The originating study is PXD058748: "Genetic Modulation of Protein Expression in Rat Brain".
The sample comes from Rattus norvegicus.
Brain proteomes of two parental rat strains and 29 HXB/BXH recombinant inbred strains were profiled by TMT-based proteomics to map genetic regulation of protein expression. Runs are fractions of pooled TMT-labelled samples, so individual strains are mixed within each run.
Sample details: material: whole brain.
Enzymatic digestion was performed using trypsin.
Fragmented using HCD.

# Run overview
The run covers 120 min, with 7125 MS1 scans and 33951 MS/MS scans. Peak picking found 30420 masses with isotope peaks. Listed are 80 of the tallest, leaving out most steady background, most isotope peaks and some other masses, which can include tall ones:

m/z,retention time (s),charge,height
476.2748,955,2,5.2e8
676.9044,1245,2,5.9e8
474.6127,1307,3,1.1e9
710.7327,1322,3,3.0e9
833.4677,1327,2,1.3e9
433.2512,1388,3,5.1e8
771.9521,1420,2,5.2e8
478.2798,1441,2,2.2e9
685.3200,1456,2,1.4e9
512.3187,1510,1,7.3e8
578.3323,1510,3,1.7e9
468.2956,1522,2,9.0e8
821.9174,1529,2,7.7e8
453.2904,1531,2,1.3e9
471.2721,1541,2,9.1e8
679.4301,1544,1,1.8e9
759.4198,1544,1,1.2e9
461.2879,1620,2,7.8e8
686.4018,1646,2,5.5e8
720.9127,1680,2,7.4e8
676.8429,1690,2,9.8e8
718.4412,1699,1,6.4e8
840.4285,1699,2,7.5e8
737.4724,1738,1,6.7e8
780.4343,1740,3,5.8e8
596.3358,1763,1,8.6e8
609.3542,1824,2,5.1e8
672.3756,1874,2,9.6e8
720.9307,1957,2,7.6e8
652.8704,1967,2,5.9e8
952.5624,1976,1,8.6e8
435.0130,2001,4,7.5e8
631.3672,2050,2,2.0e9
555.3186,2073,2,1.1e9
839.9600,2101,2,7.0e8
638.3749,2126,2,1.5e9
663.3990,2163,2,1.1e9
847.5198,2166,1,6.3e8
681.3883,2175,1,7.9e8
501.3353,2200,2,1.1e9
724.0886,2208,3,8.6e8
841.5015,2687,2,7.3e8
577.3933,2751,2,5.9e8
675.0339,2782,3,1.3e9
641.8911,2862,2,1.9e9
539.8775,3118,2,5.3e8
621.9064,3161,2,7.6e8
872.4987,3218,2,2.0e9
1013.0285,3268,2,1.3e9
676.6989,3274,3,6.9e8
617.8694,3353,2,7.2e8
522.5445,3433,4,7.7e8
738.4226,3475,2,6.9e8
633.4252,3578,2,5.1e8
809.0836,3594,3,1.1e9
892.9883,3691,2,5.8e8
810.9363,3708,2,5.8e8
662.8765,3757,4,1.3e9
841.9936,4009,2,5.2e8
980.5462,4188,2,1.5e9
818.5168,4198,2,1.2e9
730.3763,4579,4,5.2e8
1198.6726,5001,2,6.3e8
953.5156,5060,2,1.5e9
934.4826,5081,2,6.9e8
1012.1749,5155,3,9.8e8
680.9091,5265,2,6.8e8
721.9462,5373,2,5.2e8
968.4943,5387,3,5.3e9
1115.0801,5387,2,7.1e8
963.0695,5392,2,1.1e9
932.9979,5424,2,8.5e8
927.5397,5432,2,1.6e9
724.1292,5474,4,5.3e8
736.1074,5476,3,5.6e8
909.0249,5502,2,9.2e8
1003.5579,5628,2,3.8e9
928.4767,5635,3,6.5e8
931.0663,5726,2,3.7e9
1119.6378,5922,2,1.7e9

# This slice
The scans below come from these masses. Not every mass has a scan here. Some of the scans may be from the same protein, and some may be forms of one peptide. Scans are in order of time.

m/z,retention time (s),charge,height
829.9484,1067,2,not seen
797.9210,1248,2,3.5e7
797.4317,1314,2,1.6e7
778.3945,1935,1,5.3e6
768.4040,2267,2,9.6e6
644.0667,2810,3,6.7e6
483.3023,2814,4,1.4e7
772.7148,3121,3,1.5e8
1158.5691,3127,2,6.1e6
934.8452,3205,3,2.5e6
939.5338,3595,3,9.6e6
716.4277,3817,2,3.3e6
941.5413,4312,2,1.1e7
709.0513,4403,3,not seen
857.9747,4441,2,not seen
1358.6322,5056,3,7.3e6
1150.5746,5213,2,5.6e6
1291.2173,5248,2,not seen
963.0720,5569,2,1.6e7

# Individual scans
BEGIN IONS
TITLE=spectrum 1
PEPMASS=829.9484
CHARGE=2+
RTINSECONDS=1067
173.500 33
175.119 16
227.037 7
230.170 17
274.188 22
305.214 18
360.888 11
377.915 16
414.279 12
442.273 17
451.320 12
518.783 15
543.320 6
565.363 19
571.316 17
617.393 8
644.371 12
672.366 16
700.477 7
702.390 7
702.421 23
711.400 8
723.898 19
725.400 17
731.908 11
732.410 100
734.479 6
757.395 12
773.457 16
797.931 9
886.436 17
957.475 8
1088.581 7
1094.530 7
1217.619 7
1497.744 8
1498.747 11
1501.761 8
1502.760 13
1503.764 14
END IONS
Possible peptides:
1) (tmtpro)-HEWEAHNK(tmtpro)	0.99
Source protein: Spectrin beta chain (Sptbn1, A6JQC5)
Ion assignments:
* 305.21 = whole tag
* 414.28 = a1
* 442.27 = b1
* 451.32 = y1
* 543.32 = a2
* 565.36 = y2
* 571.32 = b2
* 702.42 = y3
* 757.40 = b3
* 773.46 = y4
* 886.44 = b4
* 957.48 = b5
* 1088.58 = y6
* 1094.53 = b6
* 1217.62 = y7

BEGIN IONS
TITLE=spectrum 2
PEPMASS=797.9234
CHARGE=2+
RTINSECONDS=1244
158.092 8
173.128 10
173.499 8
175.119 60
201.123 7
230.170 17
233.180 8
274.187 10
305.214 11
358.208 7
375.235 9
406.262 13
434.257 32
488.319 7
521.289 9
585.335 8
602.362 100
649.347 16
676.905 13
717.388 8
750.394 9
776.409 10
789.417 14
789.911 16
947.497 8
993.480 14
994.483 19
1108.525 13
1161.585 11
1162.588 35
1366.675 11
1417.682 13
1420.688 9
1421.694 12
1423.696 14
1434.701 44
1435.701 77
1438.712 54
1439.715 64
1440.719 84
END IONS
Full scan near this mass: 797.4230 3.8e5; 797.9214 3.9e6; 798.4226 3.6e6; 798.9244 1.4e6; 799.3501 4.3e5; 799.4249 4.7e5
Possible peptides:
1) (tmtpro)-ESQTQDNITVR	0.99
Source protein: Regulator of nonsense transcripts 1 (Upf1, A0A0U1RS25)
Ion assignments:
* 158.09 = y1-NH3
* 175.12 = y1
* 274.19 = y2
* 305.21 = whole tag
* 358.21 = y3-NH3
* 375.24 = y3
* 406.26 = a1
* 434.26 = b1
* 488.32 = y4
* 521.29 = b2
* 585.34 = y5-NH3
* 602.36 = y5
* 649.35 = b3
* 717.39 = y6
* 750.39 = b4
* 993.48 = b6
* 1161.59 = y10

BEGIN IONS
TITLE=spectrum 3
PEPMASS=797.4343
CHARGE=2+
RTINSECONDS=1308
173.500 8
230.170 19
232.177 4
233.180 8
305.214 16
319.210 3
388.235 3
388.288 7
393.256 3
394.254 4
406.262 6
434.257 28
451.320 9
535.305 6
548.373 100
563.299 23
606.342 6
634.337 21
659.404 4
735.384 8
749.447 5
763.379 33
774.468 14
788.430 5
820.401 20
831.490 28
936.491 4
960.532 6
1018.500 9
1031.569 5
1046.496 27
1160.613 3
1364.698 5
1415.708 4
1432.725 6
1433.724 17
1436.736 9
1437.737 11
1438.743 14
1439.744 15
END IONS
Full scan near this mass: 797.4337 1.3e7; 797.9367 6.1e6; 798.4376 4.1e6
Possible peptides:
1) (tmtpro)-EEAEGPEPK(tmtpro)	0.99
Source protein: Mono-ADP ribosylhydrolase 2 (Macrod2, A0A8I5ZYG2)
Ion assignments:
* 305.21 = whole tag
* 406.26 = a1
* 434.26 = b1
* 451.32 = y1
* 535.31 = a2
* 548.37 = y2
* 563.30 = b2
* 606.34 = a3
* 634.34 = b3
* 659.40 = y3-H2O
* 735.38 = a4
* 763.38 = b4
* 774.47 = y4
* 788.43 = precursor-H2O++
* 820.40 = b5
* 831.49 = y5
* 960.53 = y6
* 1018.50 = a7
* 1031.57 = y7
* 1046.50 = b7
* 1160.61 = y8

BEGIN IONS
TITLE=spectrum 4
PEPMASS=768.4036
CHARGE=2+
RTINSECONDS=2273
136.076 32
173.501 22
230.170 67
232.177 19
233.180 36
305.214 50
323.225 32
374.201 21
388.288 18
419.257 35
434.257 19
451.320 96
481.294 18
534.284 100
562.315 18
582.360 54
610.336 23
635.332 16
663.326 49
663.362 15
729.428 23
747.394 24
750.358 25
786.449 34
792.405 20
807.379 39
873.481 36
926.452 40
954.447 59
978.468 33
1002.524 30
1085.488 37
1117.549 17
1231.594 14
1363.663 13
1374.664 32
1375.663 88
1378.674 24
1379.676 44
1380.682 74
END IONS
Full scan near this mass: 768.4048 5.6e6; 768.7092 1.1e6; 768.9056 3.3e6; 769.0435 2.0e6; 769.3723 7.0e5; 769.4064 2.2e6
Possible peptides:
1) (tmtpro)-NDESGFMK(tmtpro)	0.99
Source protein: Pro-MCH (Pmch, P14200)
Ion assignments:
* 305.21 = whole tag
* 419.26 = b1
* 451.32 = y1
* 534.28 = b2
* 582.36 = y2
* 635.33 = a3
* 663.33 = b3
* 729.43 = y3
* 750.36 = b4
* 786.45 = y4
* 807.38 = b5
* 873.48 = y5
* 926.45 = a6
* 954.45 = b6
* 1002.52 = y6
* 1085.49 = b7
* 1117.55 = y7

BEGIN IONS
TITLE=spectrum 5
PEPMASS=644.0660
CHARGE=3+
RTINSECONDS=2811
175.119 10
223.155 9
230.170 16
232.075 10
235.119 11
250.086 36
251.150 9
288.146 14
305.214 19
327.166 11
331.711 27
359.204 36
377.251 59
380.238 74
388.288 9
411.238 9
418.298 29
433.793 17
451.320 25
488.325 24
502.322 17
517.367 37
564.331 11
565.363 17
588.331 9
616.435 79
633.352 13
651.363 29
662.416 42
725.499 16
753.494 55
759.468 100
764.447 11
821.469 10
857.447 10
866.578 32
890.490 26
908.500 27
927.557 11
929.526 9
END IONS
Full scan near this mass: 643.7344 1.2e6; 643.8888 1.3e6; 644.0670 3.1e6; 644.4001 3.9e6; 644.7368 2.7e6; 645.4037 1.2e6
Possible peptides:
1) (tmtpro)-IVVHLHPAPPNK(tmtpro)	0.99
Source protein: Vacuolar protein-sorting-associated protein 36 (Vps36, P0C0A2)
Ion assignments:
* 223.16 = int. HL-CO
* 235.12 = int. HP
* 251.15 = int. HL
* 305.21 = whole tag
* 331.71 = y3++
* 377.25 = b4++
* 380.24 = y4++
* 418.30 = b1
* 433.79 = b5++
* 451.32 = y1
* 502.32 = b6++
* 517.37 = b2
* 565.36 = y2
* 616.44 = b3
* 662.42 = y3
* 725.50 = a4
* 753.49 = b4
* 759.47 = y4
* 866.58 = b5
* 927.56 = y6

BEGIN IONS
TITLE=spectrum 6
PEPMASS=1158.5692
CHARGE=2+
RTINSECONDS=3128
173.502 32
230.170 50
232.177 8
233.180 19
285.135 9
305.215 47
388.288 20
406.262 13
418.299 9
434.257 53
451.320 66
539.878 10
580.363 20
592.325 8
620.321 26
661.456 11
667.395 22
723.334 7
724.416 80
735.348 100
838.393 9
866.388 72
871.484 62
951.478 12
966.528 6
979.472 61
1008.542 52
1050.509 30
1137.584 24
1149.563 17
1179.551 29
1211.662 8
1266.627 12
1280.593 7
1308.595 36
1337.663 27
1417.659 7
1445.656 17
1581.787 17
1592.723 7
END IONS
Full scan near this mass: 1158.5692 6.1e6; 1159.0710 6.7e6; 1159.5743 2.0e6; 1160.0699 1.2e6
Possible peptides:
1) (tmtpro)-EGEDMIAEEHFGSEK(tmtpro)	0.99
Source protein: Spectrin beta chain (Sptbn1, A6JQC5)
Ion assignments:
* 285.14 = int. HF
* 305.22 = whole tag
* 406.26 = a1
* 434.26 = b1
* 451.32 = y1
* 580.36 = y2
* 592.33 = a3
* 620.32 = b3
* 667.40 = y3
* 723.33 = b10++
* 724.42 = y4
* 735.35 = b4
* 838.39 = a5
* 866.39 = b5
* 871.48 = y5
* 951.48 = a6
* 979.47 = b6
* 1008.54 = y6
* 1050.51 = b7
* 1137.58 = y7
* 1149.56 = precursor-H2O++
* 1179.55 = b8
* 1266.63 = y8
* 1280.59 = a9
* 1308.60 = b9
* 1337.66 = y9
* 1417.66 = a10
* 1445.66 = b10
* 1581.79 = y11
* 1592.72 = b11

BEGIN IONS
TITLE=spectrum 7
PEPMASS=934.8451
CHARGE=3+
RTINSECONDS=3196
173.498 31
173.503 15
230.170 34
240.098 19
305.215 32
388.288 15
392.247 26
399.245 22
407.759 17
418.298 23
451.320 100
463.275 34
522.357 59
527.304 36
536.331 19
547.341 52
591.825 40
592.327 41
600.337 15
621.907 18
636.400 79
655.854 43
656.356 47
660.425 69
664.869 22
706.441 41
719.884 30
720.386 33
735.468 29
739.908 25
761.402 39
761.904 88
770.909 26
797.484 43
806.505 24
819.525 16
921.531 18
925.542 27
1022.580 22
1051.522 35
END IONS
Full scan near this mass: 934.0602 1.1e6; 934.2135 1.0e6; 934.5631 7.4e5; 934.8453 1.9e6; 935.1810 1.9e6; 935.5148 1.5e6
Possible peptides:
1) (tmtpro)-LELHQQEQQTLQTDAVNAK(tmtpro)	0.99
Source protein: Transmembrane and coiled-coil domain family 3 (Tmcc3, A0ABK0LNJ4)
Ion assignments:
* 305.22 = whole tag
* 399.25 = b4++
* 418.30 = b1
* 451.32 = y1
* 463.28 = b5++
* 522.36 = y2
* 527.30 = b6++
* 547.34 = b2
* 591.83 = b7++
* 592.33 = b7++ isotope
* 636.40 = y3
* 655.85 = b8++
* 656.36 = b8++ isotope
* 660.43 = b3
* 719.88 = b9++
* 720.39 = b9++ isotope
* 735.47 = y4
* 761.40 = b10-H2O++
* 797.48 = b4
* 806.51 = y5
* 921.53 = y6
* 925.54 = b5
* 1022.58 = y7

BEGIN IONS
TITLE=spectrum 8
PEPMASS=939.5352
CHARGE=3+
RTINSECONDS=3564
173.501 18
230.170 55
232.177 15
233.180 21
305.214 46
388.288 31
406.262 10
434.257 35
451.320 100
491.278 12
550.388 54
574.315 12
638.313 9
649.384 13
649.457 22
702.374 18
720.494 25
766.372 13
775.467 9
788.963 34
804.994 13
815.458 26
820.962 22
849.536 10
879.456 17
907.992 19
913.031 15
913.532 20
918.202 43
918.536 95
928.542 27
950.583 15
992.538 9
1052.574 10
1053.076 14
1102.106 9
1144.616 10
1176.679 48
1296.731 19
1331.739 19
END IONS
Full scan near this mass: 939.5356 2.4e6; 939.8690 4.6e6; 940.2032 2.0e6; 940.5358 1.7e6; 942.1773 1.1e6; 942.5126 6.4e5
Possible peptides:
1) (tmtpro)-EGM(ox)QLISEK(tmtpro)PETEAVVK(tmtpro)	0.99
Source protein: Spectrin beta chain (Sptbn1, A6JQC5)
Ion assignments:
* 305.21 = whole tag
* 406.26 = a1
* 434.26 = b1
* 451.32 = y1
* 491.28 = b2
* 550.39 = y2
* 574.32 = b3-CH4SO
* 638.31 = b3
* 649.38 = int. SEK(tmtpro)
* 649.46 = y3
* 702.37 = b4-CH4SO
* 720.49 = y4
* 766.37 = b4
* 804.99 = y9++
* 815.46 = b5-CH4SO
* 820.96 = b9++
* 849.54 = y5
* 879.46 = b5
* 913.03 = y11++
* 913.53 = y11++ isotope
* 918.20 = precursor-CH4SO+++
* 918.54 = precursor-CH4SO+++ isotope
* 928.54 = b6-CH4SO
* 950.58 = y6
* 992.54 = b6
* 1144.62 = b8-CH4SO
* 1176.68 = y8

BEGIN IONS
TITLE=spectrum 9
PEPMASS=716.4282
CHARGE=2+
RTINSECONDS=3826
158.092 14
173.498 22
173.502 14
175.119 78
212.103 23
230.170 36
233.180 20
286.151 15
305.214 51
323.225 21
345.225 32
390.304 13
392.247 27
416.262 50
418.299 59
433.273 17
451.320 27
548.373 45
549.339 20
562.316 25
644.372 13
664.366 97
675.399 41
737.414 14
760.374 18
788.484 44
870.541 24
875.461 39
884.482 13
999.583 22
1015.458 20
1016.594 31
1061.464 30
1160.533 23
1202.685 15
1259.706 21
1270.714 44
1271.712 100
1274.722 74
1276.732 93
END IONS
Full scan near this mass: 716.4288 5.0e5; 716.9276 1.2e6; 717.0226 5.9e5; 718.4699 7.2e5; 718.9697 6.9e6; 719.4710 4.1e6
Possible peptides:
1) (tmtpro)-QELLVEIQR	0.99
Source protein: Cytohesin-2 (Cyth2, P63035)
Ion assignments:
* 158.09 = y1-NH3
* 175.12 = y1
* 286.15 = y2-NH3
* 305.21 = whole tag
* 416.26 = y3
* 433.27 = b1
* 562.32 = b2
* 644.37 = y5
* 675.40 = b3
* 788.48 = b4
* 870.54 = y7
* 999.58 = y8
* 1016.59 = b6

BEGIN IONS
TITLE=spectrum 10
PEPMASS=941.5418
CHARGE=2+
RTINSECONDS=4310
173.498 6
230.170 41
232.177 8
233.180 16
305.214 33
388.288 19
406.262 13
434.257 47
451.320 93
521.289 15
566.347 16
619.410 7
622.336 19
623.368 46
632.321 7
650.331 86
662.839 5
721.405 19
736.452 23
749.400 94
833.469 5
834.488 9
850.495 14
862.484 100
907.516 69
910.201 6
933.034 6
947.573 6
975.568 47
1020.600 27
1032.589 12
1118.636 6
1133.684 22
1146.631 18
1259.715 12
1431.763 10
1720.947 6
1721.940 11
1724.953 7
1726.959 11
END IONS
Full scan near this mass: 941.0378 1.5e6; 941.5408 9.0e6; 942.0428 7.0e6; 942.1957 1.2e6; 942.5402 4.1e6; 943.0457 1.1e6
Possible peptides:
1) (tmtpro)-ESEVLIGNLGDK(tmtpro)	0.99
Source protein: Exocyst complex component 4 (Exoc4, Q62824)
Ion assignments:
* 305.21 = whole tag
* 406.26 = a1
* 434.26 = b1
* 451.32 = y1
* 521.29 = b2
* 566.35 = y2
* 622.34 = a3
* 623.37 = y3
* 632.32 = b3-H2O
* 650.33 = b3
* 721.41 = a4
* 736.45 = y4
* 749.40 = b4
* 833.47 = y5-NH3
* 834.49 = a5
* 850.50 = y5
* 862.48 = b5
* 907.52 = y6
* 933.03 = precursor-NH3++
* 947.57 = a6
* 975.57 = b6
* 1020.60 = y7
* 1032.59 = b7
* 1118.64 = a8
* 1133.68 = y8
* 1146.63 = b8
* 1259.72 = b9
* 1431.76 = b11

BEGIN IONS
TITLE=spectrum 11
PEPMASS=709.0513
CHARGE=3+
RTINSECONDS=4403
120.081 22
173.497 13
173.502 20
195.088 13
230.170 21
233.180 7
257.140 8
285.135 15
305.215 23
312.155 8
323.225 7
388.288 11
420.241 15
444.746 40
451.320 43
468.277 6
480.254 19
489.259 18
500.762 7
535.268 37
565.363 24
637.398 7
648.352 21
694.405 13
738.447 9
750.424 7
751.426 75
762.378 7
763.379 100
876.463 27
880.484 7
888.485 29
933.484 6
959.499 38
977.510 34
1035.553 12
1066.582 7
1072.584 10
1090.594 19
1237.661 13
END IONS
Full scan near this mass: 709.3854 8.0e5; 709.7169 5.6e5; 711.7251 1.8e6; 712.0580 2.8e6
Possible peptides:
1) (tmtpro)-DDIDITLFHGENK(tmtpro)	0.99
Source protein: Plexin C1 (Plxnc1, A0A8I5ZKT8)
Ion assignments:
* 120.08 = immonium F
* 195.09 = int. HG
* 257.14 = int. FH-CO
* 285.14 = int. FH
* 305.22 = whole tag
* 420.24 = b1
* 444.75 = y5++
* 451.32 = y1
* 535.27 = b2
* 565.36 = y2
* 648.35 = b3
* 694.41 = y3
* 751.43 = y4
* 763.38 = b4
* 876.46 = b5
* 888.49 = y5
* 959.50 = b6-H2O
* 977.51 = b6
* 1035.55 = y6
* 1072.58 = b7-H2O
* 1090.59 = b7
* 1237.66 = b8

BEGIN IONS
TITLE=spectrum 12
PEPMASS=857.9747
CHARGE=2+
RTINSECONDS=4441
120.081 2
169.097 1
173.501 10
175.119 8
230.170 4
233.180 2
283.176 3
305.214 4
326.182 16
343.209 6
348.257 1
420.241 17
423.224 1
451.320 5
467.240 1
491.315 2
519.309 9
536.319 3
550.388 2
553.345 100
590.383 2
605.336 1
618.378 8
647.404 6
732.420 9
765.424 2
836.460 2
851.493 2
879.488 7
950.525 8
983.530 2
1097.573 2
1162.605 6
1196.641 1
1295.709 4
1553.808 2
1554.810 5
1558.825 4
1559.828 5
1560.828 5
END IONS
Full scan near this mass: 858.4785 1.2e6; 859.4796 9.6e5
Possible peptides:
1) (tmtpro)-DVVNFAPDPLPAR	0.99
Source protein: Cytosolic endo-beta-N-acetylglucosaminidase (Engase, A6HL61)
Ion assignments:
* 120.08 = immonium F
* 169.10 = int. AP
* 175.12 = y1
* 305.21 = whole tag
* 326.18 = y3-NH3
* 343.21 = y3
* 420.24 = b1
* 423.22 = int. PDPL
* 491.32 = a2
* 519.31 = b2
* 536.32 = y5-NH3
* 553.35 = y5
* 590.38 = a3
* 618.38 = b3
* 732.42 = b4
* 765.42 = y7
* 836.46 = y8
* 851.49 = a5
* 879.49 = b5
* 950.53 = b6
* 983.53 = y9
* 1097.57 = y10
* 1162.61 = b8
* 1196.64 = y11
* 1295.71 = y12

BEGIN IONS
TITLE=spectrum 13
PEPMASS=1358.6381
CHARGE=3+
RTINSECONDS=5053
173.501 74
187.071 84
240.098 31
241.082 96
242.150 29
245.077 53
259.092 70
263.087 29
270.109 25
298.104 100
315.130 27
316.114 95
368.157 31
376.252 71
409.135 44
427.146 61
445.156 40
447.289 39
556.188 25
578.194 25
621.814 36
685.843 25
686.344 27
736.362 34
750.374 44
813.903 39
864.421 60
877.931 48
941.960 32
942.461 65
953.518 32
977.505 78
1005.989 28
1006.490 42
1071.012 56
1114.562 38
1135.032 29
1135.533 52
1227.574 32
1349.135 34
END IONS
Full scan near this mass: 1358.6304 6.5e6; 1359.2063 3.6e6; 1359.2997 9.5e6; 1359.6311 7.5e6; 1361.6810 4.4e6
Possible peptides:
1) (tmtpro)-AAC(cam)EQLHQQQQQQQEETTAATLLLQGEEEGEED	0.90
Source protein: RCG49429 (rCG_49429, A6J305)
Ion assignments:
* 245.08 = y2-H2O
* 263.09 = y2
* 298.10 = int. GEE-H2O
* 315.13 = int. QGE
* 316.11 = int. GEE
* 376.25 = b1
* 445.16 = int. GEEE
* 447.29 = b2
* 578.19 = y5
* 621.81 = b8++
* 685.84 = b9++
* 686.34 = b9++ isotope
* 736.36 = b4
* 813.90 = b11++
* 864.42 = b5
* 877.93 = b12++
* 941.96 = b13++
* 942.46 = b13++ isotope
* 977.51 = b6
* 1005.99 = b14++
* 1006.49 = b14++ isotope
* 1114.56 = b7
* 1135.03 = b16++
* 1135.53 = b16++ isotope
* 1227.57 = b18-NH3++
* 1349.14 = b21-NH3++

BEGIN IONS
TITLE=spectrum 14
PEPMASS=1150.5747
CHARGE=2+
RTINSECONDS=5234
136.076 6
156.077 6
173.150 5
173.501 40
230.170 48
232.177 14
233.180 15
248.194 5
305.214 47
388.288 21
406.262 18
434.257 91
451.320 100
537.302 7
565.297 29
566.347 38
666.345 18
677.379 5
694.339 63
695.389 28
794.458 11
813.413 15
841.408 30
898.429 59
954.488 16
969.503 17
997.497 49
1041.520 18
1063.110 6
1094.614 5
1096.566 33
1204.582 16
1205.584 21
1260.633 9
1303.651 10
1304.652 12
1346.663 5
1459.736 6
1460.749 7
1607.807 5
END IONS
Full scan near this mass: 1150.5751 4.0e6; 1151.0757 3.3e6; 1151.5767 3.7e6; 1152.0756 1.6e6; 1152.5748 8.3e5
Possible peptides:
1) (tmtpro)-EMEFGVVYSC(cam)VEDK(tmtpro)	0.99
Source protein: Inositol monophosphatase 1 (Impa1, P97697)
Ion assignments:
* 136.08 = immonium Y
* 305.21 = whole tag
* 406.26 = a1
* 434.26 = b1
* 451.32 = y1
* 537.30 = a2
* 565.30 = b2
* 566.35 = y2
* 666.35 = a3
* 677.38 = y3-H2O
* 694.34 = b3
* 695.39 = y3
* 794.46 = y4
* 813.41 = a4
* 841.41 = b4
* 898.43 = b5
* 954.49 = y5
* 969.50 = a6
* 997.50 = b6
* 1041.52 = y6
* 1096.57 = b7
* 1204.58 = y7
* 1205.58 = y7 isotope
* 1303.65 = y8
* 1304.65 = y8 isotope
* 1346.66 = b9
* 1459.74 = y10
* 1460.75 = y10 isotope

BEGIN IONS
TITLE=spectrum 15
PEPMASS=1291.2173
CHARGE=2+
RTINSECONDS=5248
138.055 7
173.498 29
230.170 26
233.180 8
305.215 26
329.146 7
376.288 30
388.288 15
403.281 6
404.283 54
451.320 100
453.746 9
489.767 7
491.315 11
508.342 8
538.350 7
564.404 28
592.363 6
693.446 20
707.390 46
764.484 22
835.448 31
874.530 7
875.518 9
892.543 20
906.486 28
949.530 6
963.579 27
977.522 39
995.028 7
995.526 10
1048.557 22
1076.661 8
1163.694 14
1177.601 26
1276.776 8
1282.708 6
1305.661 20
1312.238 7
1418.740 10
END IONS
Possible peptides:
1) (tmtpro)-VSTDQAAAEQLSLAQAELK(tmtpro)	0.99
Source protein: peptidylprolyl isomerase (Fkbp15, A0A8I6A7U0)
Ion assignments:
* 305.22 = whole tag
* 329.15 = int. AEQ
* 376.29 = a1
* 404.28 = b1
* 451.32 = y1
* 491.32 = b2
* 564.40 = y2
* 592.36 = b3
* 693.45 = y3
* 707.39 = b4
* 764.48 = y4
* 835.45 = b5
* 874.53 = y5-H2O
* 875.52 = y5-NH3
* 892.54 = y5
* 906.49 = b6
* 949.53 = a7
* 963.58 = y6
* 977.52 = b7
* 1048.56 = b8
* 1076.66 = y7
* 1163.69 = y8
* 1177.60 = b9
* 1276.78 = y9
* 1282.71 = precursor-NH3++
* 1305.66 = b10
* 1418.74 = b11

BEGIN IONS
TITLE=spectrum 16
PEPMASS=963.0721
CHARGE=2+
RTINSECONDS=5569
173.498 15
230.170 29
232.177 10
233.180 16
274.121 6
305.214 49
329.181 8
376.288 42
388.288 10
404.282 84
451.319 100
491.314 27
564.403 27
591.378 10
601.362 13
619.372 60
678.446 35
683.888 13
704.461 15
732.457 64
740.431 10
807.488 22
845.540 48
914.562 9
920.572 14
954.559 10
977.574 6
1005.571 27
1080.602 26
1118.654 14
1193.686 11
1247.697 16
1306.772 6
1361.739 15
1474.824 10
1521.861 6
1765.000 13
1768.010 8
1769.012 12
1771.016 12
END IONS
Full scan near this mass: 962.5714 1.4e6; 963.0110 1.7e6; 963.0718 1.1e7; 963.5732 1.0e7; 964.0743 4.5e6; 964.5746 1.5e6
Possible peptides:
1) (tmtpro)-VSQLLC(cam)LENIK(tmtpro)	0.99
Source protein: ADP-ribosylation factor-like protein 6 (Arl6, A0ABK0LT77)
Ion assignments:
* 274.12 = int. LC(cam)
* 305.21 = whole tag
* 329.18 = int. SQL
* 376.29 = a1
* 404.28 = b1
* 451.32 = y1
* 491.31 = b2
* 564.40 = y2
* 591.38 = a3
* 601.36 = b3-H2O
* 619.37 = b3
* 678.45 = y3
* 704.46 = a4
* 732.46 = b4
* 807.49 = y4
* 845.54 = b5
* 920.57 = y5
* 954.56 = precursor-NH3++
* 977.57 = a6
* 1005.57 = b6
* 1080.60 = y6
* 1118.65 = b7
* 1193.69 = y7
* 1247.70 = b8
* 1306.77 = y8
* 1361.74 = b9
* 1474.82 = b10
* 1521.86 = y10

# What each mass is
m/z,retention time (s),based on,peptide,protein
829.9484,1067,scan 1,(tmtpro)-HEWEAHNK(tmtpro),Sptbn1
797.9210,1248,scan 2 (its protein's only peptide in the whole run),(tmtpro)-ESQTQDNITVR,Upf1 (rests on one peptide)
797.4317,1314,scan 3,(tmtpro)-EEAEGPEPK(tmtpro),Macrod2
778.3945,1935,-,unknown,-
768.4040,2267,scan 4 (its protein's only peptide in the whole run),(tmtpro)-NDESGFMK(tmtpro),Pmch (rests on one peptide)
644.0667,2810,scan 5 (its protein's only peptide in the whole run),(tmtpro)-IVVHLHPAPPNK(tmtpro),Vps36 (rests on one peptide)
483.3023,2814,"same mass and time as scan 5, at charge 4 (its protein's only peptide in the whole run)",(tmtpro)-IVVHLHPAPPNK(tmtpro),Vps36 (rests on one peptide)
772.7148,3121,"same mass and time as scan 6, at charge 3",(tmtpro)-EGEDMIAEEHFGSEK(tmtpro),Sptbn1
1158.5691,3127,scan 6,(tmtpro)-EGEDMIAEEHFGSEK(tmtpro),Sptbn1
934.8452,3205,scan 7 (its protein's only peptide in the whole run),(tmtpro)-LELHQQEQQTLQTDAVNAK(tmtpro),Tmcc3 (rests on one peptide)
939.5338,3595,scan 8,(tmtpro)-EGM(ox)QLISEK(tmtpro)PETEAVVK(tmtpro),Sptbn1
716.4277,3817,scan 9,(tmtpro)-QELLVEIQR,Cyth2
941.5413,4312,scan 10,(tmtpro)-ESEVLIGNLGDK(tmtpro),Exoc4
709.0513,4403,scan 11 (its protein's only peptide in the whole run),(tmtpro)-DDIDITLFHGENK(tmtpro),Plxnc1 (rests on one peptide)
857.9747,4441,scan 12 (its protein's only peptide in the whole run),(tmtpro)-DVVNFAPDPLPAR,Engase (rests on one peptide)
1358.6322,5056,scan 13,(tmtpro)-AAC(cam)EQLHQQQQQQQEETTAATLLLQGEEEGEED,RCG49429 (A6J305)
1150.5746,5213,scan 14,(tmtpro)-EMEFGVVYSC(cam)VEDK(tmtpro),Impa1
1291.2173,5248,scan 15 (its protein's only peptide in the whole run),(tmtpro)-VSTDQAAAEQLSLAQAELK(tmtpro),Fkbp15 (rests on one peptide)
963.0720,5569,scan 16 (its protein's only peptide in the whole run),(tmtpro)-VSQLLC(cam)LENIK(tmtpro),Arl6 (rests on one peptide)

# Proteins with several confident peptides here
- Scans 1, 6 and 8: 3 peptides of Spectrin beta chain (Sptbn1, A6JQC5). These scans cover residues 700-714, 1336-1352 and 2207-2214 of its 2363 residues.